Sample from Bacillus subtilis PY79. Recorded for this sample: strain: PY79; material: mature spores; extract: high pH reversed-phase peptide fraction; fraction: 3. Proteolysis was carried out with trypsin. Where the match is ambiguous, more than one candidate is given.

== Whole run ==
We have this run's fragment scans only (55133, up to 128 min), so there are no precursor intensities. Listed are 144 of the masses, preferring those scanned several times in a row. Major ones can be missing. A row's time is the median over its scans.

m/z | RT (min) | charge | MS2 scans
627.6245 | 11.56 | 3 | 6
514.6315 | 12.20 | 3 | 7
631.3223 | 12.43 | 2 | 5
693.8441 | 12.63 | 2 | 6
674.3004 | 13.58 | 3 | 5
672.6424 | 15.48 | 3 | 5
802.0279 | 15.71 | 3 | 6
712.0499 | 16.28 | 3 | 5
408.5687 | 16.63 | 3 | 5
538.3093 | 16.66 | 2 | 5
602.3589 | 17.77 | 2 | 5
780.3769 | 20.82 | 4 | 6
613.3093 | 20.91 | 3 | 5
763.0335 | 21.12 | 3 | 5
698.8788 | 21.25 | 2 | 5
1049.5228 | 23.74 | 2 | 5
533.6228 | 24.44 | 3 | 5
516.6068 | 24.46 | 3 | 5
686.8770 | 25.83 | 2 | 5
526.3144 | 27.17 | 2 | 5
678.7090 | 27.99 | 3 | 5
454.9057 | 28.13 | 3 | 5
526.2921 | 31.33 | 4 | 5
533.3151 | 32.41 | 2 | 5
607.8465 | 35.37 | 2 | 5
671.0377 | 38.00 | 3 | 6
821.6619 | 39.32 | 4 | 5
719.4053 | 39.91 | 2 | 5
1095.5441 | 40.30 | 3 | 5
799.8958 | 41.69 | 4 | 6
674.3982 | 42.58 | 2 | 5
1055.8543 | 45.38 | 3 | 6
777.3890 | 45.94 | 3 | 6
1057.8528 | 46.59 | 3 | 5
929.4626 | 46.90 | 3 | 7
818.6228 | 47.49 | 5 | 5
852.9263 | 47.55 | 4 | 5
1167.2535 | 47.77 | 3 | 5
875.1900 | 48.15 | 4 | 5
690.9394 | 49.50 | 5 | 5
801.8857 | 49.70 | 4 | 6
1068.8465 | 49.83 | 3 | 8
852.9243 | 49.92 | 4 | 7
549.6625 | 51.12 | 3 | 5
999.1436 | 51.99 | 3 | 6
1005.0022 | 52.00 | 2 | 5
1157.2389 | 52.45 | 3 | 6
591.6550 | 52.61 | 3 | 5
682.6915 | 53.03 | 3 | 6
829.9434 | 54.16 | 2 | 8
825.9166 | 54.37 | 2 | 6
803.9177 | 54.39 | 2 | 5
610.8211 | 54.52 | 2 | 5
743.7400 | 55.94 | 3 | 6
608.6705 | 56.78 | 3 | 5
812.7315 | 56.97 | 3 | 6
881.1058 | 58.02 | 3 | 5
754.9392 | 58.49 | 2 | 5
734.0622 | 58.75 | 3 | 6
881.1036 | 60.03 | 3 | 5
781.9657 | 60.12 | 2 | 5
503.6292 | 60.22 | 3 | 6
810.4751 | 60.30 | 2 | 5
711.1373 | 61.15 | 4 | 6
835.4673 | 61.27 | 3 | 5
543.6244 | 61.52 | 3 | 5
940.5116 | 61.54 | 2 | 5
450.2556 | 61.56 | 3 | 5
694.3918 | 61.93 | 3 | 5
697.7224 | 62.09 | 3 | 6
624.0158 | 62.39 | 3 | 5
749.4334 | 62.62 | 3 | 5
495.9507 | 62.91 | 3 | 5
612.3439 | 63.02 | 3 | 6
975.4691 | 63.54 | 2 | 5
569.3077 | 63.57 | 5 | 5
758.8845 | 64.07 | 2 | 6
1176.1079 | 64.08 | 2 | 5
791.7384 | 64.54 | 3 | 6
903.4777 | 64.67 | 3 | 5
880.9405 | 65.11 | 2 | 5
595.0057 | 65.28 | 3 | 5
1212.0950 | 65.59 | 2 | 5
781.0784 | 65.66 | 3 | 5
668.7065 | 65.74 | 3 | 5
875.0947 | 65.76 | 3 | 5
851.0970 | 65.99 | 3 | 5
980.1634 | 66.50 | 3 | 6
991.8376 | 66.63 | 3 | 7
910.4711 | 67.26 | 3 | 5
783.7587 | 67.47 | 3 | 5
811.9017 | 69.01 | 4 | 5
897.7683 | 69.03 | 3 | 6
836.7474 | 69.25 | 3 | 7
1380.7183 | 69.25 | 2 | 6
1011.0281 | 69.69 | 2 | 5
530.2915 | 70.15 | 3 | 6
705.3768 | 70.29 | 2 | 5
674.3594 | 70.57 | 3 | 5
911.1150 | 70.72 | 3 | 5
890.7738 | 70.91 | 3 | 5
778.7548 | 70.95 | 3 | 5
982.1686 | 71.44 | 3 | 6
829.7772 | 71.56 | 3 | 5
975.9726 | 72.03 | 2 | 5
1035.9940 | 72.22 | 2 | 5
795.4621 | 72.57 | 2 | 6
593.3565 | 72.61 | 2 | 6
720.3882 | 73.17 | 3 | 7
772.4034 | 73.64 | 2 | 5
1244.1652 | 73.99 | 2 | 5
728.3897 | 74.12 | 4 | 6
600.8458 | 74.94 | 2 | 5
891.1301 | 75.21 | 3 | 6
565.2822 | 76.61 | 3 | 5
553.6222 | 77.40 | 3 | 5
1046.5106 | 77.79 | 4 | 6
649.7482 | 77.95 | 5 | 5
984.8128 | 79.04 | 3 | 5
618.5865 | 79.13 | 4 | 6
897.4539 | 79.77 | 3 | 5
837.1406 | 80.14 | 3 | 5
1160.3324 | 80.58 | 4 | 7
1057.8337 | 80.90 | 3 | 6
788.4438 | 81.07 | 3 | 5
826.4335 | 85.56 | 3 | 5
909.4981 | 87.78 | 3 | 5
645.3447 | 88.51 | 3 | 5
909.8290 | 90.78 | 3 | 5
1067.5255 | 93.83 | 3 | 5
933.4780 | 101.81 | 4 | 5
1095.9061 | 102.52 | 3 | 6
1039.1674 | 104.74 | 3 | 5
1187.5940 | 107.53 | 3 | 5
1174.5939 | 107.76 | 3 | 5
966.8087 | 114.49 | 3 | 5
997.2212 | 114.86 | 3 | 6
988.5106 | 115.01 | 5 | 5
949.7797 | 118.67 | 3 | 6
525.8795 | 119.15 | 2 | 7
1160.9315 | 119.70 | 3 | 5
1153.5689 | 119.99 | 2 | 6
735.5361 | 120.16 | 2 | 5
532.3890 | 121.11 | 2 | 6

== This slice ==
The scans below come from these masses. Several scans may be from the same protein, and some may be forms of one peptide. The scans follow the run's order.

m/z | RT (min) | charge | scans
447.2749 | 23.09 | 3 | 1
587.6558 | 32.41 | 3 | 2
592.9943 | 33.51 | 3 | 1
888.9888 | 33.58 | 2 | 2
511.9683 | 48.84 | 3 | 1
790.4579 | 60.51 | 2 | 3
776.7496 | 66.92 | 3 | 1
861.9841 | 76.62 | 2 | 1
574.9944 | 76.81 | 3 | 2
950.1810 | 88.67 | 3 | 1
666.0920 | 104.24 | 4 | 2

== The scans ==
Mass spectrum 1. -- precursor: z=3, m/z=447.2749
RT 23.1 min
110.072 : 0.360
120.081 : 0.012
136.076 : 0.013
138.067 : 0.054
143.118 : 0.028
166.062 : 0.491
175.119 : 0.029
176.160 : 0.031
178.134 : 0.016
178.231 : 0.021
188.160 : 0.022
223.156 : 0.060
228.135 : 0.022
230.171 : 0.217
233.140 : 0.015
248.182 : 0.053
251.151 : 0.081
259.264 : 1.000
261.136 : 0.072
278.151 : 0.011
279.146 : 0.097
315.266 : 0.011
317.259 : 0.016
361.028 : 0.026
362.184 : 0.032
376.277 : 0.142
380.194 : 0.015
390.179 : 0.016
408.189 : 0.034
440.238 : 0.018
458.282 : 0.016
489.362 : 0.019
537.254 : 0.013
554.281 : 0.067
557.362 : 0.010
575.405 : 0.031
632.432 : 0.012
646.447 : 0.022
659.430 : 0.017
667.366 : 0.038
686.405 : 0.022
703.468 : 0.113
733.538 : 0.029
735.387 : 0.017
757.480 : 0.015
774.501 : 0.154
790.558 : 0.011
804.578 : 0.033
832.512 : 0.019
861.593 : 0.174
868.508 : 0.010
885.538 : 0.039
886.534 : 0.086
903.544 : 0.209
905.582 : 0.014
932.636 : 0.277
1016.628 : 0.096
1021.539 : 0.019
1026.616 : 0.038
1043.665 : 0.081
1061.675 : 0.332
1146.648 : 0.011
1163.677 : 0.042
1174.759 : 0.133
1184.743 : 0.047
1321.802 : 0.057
Annotated peaks: -
Match: not identified

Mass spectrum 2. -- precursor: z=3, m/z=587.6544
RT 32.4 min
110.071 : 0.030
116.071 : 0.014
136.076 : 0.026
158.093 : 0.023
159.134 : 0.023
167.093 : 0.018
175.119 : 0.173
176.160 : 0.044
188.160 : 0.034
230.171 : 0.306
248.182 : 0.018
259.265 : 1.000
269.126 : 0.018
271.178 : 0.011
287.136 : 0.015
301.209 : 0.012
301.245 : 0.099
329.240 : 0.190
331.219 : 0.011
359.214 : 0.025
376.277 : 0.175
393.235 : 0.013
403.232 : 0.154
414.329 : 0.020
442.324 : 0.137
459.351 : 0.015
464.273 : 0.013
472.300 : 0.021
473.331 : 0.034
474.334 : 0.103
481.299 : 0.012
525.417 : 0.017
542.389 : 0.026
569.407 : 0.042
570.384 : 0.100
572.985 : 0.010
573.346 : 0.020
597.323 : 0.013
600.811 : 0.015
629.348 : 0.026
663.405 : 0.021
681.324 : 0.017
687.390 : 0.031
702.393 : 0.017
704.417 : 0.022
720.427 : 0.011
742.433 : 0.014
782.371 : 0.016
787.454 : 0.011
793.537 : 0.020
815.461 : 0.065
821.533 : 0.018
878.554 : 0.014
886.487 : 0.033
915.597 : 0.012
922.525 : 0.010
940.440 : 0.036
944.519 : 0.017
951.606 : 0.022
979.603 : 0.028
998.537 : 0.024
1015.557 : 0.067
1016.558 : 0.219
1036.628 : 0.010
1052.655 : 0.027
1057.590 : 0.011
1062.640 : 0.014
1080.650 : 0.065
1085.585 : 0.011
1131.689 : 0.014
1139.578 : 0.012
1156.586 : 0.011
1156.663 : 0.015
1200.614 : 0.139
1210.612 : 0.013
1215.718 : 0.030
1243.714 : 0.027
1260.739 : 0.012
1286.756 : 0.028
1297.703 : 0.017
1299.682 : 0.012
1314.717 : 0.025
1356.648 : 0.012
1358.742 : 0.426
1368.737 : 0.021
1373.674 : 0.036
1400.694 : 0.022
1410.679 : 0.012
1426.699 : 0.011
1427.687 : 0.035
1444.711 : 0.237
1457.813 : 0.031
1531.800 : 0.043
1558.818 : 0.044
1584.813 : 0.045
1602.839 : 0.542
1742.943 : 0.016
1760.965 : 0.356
Annotated peaks: -
Match: no reliable match

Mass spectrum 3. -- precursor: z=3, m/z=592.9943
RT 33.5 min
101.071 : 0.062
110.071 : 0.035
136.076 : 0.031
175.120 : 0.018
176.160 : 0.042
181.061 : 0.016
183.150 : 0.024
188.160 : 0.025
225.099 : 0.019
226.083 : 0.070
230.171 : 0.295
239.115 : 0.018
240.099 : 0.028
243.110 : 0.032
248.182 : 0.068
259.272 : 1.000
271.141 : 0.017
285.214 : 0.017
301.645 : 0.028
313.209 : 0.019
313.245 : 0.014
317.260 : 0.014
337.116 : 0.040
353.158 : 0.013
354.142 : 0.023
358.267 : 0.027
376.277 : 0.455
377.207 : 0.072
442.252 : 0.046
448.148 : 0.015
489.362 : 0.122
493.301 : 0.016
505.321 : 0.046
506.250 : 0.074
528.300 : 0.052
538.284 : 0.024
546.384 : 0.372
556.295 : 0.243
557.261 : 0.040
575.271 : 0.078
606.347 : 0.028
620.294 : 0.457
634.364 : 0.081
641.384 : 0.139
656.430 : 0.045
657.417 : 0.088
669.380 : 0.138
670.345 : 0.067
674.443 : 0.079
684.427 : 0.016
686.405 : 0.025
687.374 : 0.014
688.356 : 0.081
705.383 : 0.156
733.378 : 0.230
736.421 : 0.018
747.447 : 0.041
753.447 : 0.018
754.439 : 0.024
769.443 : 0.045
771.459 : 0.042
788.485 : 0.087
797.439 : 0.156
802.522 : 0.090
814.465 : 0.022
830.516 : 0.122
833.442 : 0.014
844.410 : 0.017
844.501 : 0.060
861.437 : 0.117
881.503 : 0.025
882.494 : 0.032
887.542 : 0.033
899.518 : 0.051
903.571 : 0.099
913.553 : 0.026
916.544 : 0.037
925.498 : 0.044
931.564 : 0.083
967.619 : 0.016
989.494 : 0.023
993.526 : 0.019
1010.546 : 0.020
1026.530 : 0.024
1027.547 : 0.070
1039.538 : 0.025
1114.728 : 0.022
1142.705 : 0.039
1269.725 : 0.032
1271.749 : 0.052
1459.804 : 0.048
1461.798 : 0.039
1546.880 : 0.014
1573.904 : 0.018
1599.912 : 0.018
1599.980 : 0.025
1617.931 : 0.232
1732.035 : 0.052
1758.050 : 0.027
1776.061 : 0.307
Annotated peaks:
101.071 immonium Q
230.171 cleaved tag
358.267 y(1)-18
376.277 y(1)
377.207 b(1)
442.252 b(2)-64
489.362 y(2)
506.250 b(2)
546.384 y(3)
556.295 b(3)-64
620.294 b(3)
656.430 y(4)-18
657.417 y(4)-17
669.380 b(4)-64
674.443 y(4)
705.383 a(4)
733.378 b(4)
771.459 y(5)-17
788.485 y(5)
797.439 b(5)-64
833.442 a(5)
844.410 b(5)-17
861.437 b(5)
899.518 y(6)-17
916.544 y(6)
925.498 b(6)-64
989.494 b(6)
1039.538 b(7)-64
Match: (tmt)-M(ox)ENIQQNQGLK(tmt) [99%]
Protein: Uncharacterized aminotransferase YhxA (yhxA, P33189)
Probably co-isolated: (tmt)-K(tmt)GGETPIEEK(tmt) (3+), giving y(2) 505.321, y(3) 634.364, y(4) 747.447, b(4) 830.516, y(5) 844.501, b(5) 931.564

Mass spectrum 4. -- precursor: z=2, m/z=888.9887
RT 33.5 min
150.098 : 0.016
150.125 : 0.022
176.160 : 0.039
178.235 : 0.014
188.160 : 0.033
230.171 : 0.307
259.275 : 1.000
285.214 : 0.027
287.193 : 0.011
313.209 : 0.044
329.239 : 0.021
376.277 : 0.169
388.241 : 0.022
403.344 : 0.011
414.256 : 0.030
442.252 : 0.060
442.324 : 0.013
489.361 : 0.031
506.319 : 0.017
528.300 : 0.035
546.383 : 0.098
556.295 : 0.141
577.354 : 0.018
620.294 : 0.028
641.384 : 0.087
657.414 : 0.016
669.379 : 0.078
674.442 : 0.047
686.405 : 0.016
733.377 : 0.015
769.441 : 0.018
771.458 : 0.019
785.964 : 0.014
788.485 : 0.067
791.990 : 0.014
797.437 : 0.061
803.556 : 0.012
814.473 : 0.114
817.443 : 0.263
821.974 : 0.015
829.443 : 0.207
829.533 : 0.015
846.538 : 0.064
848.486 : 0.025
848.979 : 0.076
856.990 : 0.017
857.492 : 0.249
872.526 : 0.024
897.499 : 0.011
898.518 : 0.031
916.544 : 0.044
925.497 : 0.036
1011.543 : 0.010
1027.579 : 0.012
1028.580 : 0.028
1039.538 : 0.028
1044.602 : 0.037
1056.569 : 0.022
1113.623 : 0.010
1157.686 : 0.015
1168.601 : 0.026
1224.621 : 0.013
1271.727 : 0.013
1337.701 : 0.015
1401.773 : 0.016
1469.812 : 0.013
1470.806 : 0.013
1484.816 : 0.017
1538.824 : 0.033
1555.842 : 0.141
Same neutral mass as scan 3, at another charge and at about the same time. Shared peaks include that scan's b(3), b(4), y(1), y(2), y(3), y(4), y(5) and y(6).
Annotated peaks:
230.171 cleaved tag
376.277 y(1)
442.252 b(2)-64
489.361 y(2)
546.383 y(3)
556.295 b(3)-64
620.294 b(3)
657.414 y(4)-17
669.379 b(4)-64
674.442 y(4)
733.377 b(4)
771.458 y(5)-17
788.485 y(5)
797.437 b(5)-64
856.990 precursor-64(2+)
916.544 y(6)
925.497 b(6)-64
1027.579 y(7)-17
1039.538 b(7)-64
1044.602 y(7)
1157.686 y(8)
1224.621 b(9)-64
1271.727 y(9)
1337.701 b(10)-64
Match: (tmt)-M(ox)ENIQQNQGLK(tmt) [90%]
Protein: Uncharacterized aminotransferase YhxA (yhxA, P33189)

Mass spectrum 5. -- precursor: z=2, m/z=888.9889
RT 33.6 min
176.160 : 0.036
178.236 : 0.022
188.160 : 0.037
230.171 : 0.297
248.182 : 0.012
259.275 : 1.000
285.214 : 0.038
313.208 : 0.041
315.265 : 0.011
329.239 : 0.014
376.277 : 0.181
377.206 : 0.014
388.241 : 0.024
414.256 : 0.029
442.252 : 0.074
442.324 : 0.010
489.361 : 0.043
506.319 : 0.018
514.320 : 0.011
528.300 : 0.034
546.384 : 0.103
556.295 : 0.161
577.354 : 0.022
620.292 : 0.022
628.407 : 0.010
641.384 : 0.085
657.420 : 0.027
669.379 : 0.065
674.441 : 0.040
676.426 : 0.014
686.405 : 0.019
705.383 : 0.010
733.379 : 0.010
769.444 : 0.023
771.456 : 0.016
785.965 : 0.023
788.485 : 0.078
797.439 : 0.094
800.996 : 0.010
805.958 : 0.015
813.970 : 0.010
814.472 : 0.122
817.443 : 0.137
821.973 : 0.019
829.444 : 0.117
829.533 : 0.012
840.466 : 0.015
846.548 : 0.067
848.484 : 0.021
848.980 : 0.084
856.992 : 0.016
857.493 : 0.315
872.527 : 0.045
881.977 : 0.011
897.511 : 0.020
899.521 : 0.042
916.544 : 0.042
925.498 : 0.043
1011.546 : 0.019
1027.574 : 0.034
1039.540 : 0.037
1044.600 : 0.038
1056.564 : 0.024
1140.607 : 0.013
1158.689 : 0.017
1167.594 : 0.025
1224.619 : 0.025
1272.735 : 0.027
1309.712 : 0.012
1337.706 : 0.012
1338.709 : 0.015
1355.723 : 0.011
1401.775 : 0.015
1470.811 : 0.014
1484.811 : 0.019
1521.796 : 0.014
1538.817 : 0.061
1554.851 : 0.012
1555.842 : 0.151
Same precursor as scan 4 and at about the same time. The peaks in common include scan 4's b(4), y(1), y(2), y(3), y(4), y(5), y(6) and y(7).
Annotated peaks:
230.171 cleaved tag
376.277 y(1)
377.206 b(1)
442.252 b(2)-64
489.361 y(2)
546.384 y(3)
556.295 b(3)-64
620.292 b(3)
657.420 y(4)-17
669.379 b(4)-64
674.441 y(4)
705.383 a(4)
733.379 b(4)
771.456 y(5)-17
788.485 y(5)
797.439 b(5)-64
856.992 precursor-64(2+)
899.521 y(6)-17
916.544 y(6)
925.498 b(6)-64
1027.574 y(7)-17
1039.540 b(7)-64
1044.600 y(7)
1167.594 b(8)-64
1224.619 b(9)-64
1337.706 b(10)-64
1338.709 b(10)-64 isotope
Match: (tmt)-M(ox)ENIQQNQGLK(tmt) [99%]
Protein: Uncharacterized aminotransferase YhxA (yhxA, P33189)

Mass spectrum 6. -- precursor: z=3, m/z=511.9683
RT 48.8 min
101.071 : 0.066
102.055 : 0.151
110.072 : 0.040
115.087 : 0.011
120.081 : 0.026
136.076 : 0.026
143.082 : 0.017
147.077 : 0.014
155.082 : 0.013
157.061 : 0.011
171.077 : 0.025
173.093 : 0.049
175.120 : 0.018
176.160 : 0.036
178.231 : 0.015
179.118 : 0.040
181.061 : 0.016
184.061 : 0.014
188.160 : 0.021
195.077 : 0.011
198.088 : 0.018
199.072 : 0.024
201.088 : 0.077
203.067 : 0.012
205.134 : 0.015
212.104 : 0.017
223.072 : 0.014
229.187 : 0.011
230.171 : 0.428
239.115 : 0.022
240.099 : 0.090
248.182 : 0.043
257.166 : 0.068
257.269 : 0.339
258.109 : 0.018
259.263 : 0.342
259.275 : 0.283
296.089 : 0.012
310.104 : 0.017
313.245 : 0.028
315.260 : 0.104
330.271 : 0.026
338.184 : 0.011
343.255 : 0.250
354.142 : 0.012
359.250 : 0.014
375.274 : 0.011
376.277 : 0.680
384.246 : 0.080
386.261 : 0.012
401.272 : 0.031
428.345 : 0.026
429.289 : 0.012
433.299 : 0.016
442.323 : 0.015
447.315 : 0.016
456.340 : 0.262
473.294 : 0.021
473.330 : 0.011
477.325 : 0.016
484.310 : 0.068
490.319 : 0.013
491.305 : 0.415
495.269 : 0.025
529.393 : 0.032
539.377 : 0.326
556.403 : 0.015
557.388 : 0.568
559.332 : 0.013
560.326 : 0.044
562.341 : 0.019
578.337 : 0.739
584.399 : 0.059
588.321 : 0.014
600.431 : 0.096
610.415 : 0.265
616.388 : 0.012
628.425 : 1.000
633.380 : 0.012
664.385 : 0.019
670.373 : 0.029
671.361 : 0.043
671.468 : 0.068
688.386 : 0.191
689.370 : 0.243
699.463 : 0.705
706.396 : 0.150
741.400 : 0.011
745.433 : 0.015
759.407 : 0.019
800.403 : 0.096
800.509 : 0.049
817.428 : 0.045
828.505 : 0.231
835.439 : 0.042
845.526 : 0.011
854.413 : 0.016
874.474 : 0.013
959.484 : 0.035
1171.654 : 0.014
Annotated peaks:
101.071 immonium Q
102.055 immonium E
115.087 AA-28 internal
143.082 AA internal
155.082 TA-18 internal
173.093 TA internal
201.088 AE internal
203.067 SD internal
230.171 cleaved tag
240.099 EQ-18 internal
258.109 EQ internal
315.260 a(1)
343.255 b(1)
359.250 y(1)-17
376.277 y(1)
428.345 a(2)
456.340 b(2)
473.294 y(2)-18
491.305 y(2)
529.393 a(3)
539.377 b(3)-18
557.388 b(3)
560.326 y(3)-18
578.337 y(3)
600.431 a(4)
610.415 b(4)-18
628.425 b(4)
671.468 a(5)
688.386 y(4)-18
689.370 y(4)-17
699.463 b(5)
706.396 y(4)
800.509 a(6)
817.428 y(5)-18
828.505 b(6)
835.439 y(5)
Match: (tmt)-ILTAAEQSDK(tmt) [99%]
Protein: Uncharacterized protein YuzC (yuzC, O32089)

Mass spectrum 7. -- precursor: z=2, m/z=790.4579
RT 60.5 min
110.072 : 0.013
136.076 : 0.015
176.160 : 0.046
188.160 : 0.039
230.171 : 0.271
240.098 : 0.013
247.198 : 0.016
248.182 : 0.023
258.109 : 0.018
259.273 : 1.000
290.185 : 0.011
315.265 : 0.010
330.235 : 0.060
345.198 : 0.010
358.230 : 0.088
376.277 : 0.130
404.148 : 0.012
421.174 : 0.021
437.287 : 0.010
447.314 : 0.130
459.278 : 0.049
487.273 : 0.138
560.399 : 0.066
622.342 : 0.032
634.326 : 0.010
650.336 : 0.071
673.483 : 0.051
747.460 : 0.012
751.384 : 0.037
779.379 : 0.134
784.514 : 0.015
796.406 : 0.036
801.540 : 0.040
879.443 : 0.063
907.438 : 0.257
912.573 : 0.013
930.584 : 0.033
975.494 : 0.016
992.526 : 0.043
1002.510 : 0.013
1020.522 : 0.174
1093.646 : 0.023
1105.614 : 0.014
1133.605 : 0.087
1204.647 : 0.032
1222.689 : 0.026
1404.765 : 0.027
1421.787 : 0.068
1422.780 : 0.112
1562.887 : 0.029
Annotated peaks:
136.076 immonium Y
230.171 cleaved tag
240.098 EQ-18 internal
258.109 EQ internal
330.235 a(1)
358.230 b(1)
376.277 y(1)
421.174 YEQ internal
447.314 y(2)
459.278 a(2)
487.273 b(2)
560.399 y(3)
622.342 a(3)
650.336 b(3)
673.483 y(4)
751.384 a(4)
779.379 b(4)
784.514 y(5)-17
801.540 y(5)
879.443 a(5)
907.438 b(5)
912.573 y(6)-18
930.584 y(6)
992.526 a(6)
1002.510 b(6)-18
1020.522 b(6)
1093.646 y(7)
1105.614 a(7)
1133.605 b(7)
1204.647 b(8)
1222.689 y(8)
Match: (tmt)-QEYEQLIAK(tmt) [99%]
Protein: Keratin, type I cytoskeletal 9 (KRT9, P35527, Homo sapiens) (or a close relative), a common contaminant

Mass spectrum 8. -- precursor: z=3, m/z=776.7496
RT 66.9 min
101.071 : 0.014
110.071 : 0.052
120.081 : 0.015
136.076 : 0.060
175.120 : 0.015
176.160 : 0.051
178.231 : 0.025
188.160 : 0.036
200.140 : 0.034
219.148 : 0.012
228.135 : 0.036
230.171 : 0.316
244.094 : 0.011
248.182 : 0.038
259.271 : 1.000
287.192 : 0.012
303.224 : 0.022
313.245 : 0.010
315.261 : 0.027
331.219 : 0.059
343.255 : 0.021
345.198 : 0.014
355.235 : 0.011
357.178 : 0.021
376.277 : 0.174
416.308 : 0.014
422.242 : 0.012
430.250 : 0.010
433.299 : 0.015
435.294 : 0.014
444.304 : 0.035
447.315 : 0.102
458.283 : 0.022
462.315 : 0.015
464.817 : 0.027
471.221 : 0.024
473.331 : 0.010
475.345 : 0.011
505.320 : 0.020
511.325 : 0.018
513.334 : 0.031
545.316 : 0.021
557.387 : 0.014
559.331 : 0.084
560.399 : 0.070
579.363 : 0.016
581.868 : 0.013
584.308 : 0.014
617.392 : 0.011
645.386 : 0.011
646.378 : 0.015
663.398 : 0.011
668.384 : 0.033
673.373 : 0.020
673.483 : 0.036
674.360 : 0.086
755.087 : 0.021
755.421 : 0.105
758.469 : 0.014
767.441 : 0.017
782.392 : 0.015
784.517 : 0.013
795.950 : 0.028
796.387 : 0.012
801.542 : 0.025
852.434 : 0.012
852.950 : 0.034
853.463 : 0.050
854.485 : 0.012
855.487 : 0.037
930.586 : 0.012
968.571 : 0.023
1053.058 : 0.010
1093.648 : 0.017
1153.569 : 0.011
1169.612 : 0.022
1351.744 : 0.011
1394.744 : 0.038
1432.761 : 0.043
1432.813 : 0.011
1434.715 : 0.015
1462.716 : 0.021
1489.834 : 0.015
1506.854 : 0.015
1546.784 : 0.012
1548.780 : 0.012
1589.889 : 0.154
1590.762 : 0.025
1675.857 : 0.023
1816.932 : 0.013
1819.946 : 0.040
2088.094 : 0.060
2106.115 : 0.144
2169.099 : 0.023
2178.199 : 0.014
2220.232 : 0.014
Annotated peaks:
101.071 immonium Q
136.076 immonium Y
230.171 cleaved tag
303.224 a(1)
331.219 b(1)
355.235 QLI internal
376.277 y(1)
416.308 a(2)
444.304 b(2)
447.315 y(2)
559.331 b(3)
560.399 y(3)
673.483 y(4)
674.360 b(4)
755.087 precursor-64(3+)
755.421 precursor-64(3+) isotope
784.517 y(5)-17
801.542 y(5)
930.586 y(6)
1093.648 y(7)
1462.716 b(10)-64
1489.834 y(10)-17
1506.854 y(10)
1589.889 y(11)-64
1590.762 b(11)-64
1816.932 b(13)-64
1819.946 y(13)-64
Match: (tmt)-TLN(deam)DM(ox)RQEYEQLIAK(tmt) at M+1 [90%]
Protein: Keratin, type I cytoskeletal 9 (KRT9, P35527, Homo sapiens) (or a close relative), a common contaminant

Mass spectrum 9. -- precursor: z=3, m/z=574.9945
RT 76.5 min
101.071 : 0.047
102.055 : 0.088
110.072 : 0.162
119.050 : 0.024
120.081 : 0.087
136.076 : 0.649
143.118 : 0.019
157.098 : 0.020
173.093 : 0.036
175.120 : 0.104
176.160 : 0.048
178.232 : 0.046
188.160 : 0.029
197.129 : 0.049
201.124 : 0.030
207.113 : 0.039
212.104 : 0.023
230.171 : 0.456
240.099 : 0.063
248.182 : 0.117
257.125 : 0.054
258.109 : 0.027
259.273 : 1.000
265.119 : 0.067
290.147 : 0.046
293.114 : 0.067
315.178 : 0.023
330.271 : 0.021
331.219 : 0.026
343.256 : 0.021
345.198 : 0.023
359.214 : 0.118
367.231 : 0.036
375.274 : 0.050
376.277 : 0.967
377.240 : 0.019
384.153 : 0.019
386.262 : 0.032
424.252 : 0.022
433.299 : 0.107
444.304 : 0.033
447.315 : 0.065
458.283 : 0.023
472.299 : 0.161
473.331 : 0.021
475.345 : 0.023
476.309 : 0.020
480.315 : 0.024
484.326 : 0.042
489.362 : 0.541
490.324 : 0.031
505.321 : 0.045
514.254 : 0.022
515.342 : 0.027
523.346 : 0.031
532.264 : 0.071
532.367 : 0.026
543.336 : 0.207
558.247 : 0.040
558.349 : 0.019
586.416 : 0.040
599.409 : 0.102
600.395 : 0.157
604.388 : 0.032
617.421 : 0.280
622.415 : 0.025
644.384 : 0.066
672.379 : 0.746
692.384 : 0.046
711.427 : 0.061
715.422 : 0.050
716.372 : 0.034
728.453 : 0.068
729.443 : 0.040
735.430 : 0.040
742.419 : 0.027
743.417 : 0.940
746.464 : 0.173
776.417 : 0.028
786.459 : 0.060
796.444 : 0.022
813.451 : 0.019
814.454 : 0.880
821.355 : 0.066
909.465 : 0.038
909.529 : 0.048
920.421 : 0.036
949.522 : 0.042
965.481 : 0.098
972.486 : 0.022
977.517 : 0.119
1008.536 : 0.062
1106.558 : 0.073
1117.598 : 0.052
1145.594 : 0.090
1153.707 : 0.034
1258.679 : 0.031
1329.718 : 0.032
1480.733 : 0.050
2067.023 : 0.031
Annotated peaks:
101.071 immonium Q
102.055 immonium E
136.076 immonium Y
230.171 cleaved tag
240.099 EQ-18 internal
258.109 EQ internal
265.119 YE-28 internal
293.114 YE internal
331.219 a(1)
359.214 b(1)
376.277 y(1)
444.304 a(2)
472.299 b(2)
489.362 y(2)
515.342 a(3)
543.336 b(3)
599.409 y(3)-18
600.395 y(3)-17
617.421 y(3)
644.384 a(4)
672.379 b(4)
715.422 a(5)
728.453 y(4)-18
729.443 y(4)-17
743.417 b(5)
746.464 y(4)
786.459 a(6)
796.444 b(6)-18
814.454 b(6)
909.529 y(5)
949.522 a(7)
977.517 b(7)
1106.558 b(8)
Match: (tmt)-ELAEAAYEQLK(tmt) [99%]
Protein: Uncharacterized aminotransferase YhxA (yhxA, P33189)

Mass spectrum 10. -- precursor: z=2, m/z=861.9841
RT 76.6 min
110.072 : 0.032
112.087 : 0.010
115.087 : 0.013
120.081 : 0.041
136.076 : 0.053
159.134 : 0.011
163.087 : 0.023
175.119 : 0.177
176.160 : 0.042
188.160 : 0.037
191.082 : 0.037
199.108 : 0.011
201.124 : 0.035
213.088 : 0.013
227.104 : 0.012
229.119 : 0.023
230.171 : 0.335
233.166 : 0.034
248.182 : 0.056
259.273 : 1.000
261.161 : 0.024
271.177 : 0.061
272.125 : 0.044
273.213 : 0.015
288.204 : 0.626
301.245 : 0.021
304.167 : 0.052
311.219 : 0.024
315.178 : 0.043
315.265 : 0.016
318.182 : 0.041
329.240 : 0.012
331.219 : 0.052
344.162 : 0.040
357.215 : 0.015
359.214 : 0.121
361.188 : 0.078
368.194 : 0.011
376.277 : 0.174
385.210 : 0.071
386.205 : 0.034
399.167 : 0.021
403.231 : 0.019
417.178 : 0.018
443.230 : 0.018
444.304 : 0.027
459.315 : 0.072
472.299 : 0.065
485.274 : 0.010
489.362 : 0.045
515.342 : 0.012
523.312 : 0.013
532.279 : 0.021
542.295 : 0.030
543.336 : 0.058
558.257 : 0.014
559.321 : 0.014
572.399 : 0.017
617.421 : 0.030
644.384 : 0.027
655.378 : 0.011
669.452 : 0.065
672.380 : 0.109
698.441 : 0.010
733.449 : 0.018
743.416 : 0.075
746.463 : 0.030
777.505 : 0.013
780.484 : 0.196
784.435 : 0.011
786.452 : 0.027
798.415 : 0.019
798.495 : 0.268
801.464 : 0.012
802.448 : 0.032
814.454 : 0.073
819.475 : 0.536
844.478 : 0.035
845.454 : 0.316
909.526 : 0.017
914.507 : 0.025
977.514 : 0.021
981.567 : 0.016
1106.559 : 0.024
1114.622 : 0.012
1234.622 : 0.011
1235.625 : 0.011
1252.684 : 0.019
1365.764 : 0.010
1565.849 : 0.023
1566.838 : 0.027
The same neutral mass as scan 9, in a different charge state and at about the same time. The peaks in common include scan 9's b(6), b(7), b(8), y(1), y(2), y(3), y(4) and y(5).
Annotated peaks:
136.076 immonium Y
230.171 cleaved tag
331.219 a(1)
359.214 b(1)
376.277 y(1)
444.304 a(2)
472.299 b(2)
489.362 y(2)
515.342 a(3)
543.336 b(3)
617.421 y(3)
644.384 a(4)
672.380 b(4)
743.416 b(5)
746.463 y(4)
814.454 b(6)
909.526 y(5)
977.514 b(7)
1106.559 b(8)
1234.622 b(9)
1235.625 b(9) isotope
Match: (tmt)-ELAEAAYEQLK(tmt) [99%]
Protein: Uncharacterized aminotransferase YhxA (yhxA, P33189)

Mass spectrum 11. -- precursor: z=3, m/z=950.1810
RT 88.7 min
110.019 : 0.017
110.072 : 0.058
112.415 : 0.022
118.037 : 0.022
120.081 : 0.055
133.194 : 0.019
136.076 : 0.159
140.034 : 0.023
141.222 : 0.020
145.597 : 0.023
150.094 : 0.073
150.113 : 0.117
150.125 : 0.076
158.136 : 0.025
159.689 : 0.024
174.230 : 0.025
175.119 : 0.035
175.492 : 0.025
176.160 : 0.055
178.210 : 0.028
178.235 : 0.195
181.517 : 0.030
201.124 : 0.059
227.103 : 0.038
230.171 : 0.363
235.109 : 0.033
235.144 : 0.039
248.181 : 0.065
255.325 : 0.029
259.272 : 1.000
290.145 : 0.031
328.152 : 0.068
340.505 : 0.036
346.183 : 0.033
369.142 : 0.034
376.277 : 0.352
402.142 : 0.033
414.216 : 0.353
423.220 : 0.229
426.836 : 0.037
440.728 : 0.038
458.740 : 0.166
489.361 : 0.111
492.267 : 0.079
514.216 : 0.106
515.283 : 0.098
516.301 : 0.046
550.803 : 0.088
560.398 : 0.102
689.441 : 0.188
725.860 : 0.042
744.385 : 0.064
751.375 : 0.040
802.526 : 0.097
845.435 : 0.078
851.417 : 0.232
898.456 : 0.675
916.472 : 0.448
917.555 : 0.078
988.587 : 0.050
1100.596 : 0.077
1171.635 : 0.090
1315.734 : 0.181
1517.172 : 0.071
Annotated peaks: -
Match: none found

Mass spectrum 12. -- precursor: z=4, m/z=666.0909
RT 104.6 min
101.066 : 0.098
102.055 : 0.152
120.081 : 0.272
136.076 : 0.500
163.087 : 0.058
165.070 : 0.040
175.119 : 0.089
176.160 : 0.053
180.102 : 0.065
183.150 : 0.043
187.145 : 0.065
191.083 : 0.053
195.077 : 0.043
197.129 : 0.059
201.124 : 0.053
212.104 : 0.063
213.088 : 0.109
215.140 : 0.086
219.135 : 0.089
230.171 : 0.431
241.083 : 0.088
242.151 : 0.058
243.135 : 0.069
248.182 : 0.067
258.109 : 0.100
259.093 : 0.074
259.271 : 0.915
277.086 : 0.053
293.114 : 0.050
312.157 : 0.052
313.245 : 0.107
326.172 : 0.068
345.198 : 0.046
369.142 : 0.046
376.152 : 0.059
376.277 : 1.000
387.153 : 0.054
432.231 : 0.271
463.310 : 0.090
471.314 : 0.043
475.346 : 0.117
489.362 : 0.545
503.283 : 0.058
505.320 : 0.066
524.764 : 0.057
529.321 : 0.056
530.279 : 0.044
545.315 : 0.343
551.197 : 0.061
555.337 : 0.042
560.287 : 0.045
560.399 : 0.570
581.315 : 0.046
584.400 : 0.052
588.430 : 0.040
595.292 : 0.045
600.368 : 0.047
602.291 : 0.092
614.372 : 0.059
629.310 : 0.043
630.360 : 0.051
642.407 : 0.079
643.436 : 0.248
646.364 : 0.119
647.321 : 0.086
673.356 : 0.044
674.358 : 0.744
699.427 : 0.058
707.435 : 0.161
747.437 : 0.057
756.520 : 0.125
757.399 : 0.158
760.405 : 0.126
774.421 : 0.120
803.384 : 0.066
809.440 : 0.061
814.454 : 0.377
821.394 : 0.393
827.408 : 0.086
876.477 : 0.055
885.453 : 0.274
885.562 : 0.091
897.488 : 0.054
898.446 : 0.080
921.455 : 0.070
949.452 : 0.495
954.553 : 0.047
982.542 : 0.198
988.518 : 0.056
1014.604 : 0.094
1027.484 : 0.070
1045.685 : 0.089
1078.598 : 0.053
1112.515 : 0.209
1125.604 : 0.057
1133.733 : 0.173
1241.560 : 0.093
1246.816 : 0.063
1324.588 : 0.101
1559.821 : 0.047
Annotated peaks:
102.055 immonium E
136.076 immonium Y
187.145 TL-28 internal
197.129 TL-18 internal
215.140 TL internal
230.171 cleaved tag
241.083 EE-18 internal
242.151 LQ internal
243.135 LE internal
258.109 QE internal
259.093 EE internal
277.086 EM(ox) internal
293.114 YE internal
369.142 QEE-18 internal
376.277 y(1)
387.153 QEE internal
432.231 b(2)
489.362 y(2)
545.315 b(3)
560.399 y(3)
643.436 y(4)-64
646.364 a(4)
674.358 b(4)
707.435 y(4)
756.520 y(5)-64
757.399 b(5)-64
803.384 b(5)-18
821.394 b(5)
885.453 b(6)-64
885.562 y(6)-64
921.455 a(6)
949.452 b(6)
1014.604 y(7)-64
1078.598 y(7)
1112.515 b(7)
1241.560 b(8)
1324.588 b(9)-18
Match: (tmt)-SDLEM(ox)QYETLQEELM(ox)ALK(tmt) [99%]
Protein: Keratin, type I cytoskeletal 9 (KRT9, P35527, Homo sapiens) (or a close relative), a common contaminant

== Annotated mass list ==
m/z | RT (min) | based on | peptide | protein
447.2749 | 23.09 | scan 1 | no label | -
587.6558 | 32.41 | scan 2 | no label | -
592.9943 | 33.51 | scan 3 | (tmt)-M(ox)ENIQQNQGLK(tmt) | yhxA
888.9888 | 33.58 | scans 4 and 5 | (tmt)-M(ox)ENIQQNQGLK(tmt) | yhxA
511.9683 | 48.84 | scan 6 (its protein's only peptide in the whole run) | (tmt)-ILTAAEQSDK(tmt) | yuzC (rests on one peptide)
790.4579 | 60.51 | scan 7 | (tmt)-QEYEQLIAK(tmt) | KRT9 of Homo sapiens (or a close relative), a contaminant
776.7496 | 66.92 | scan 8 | (tmt)-TLN(deam)DM(ox)RQEYEQLIAK(tmt) at M+1 | KRT9 of Homo sapiens (or a close relative), a contaminant
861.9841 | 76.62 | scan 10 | (tmt)-ELAEAAYEQLK(tmt) | yhxA
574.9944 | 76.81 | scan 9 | (tmt)-ELAEAAYEQLK(tmt) | yhxA
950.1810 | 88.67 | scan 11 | no label | -
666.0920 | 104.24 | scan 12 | (tmt)-SDLEM(ox)QYETLQEELM(ox)ALK(tmt) | KRT9 of Homo sapiens (or a close relative), a contaminant

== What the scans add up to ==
- Scans 3, 4, 5, 9 and 10: 2 peptides of Uncharacterized aminotransferase YhxA (yhxA, P33189). These scans cover residues 6-16 and 72-82 of its 450 residues.
- Scans 7, 8 and 12: 3 peptides of Keratin, type I cytoskeletal 9 (KRT9, P35527, Homo sapiens), a common contaminant. These scans cover residues 272-289 and 322-336 of its 623 residues.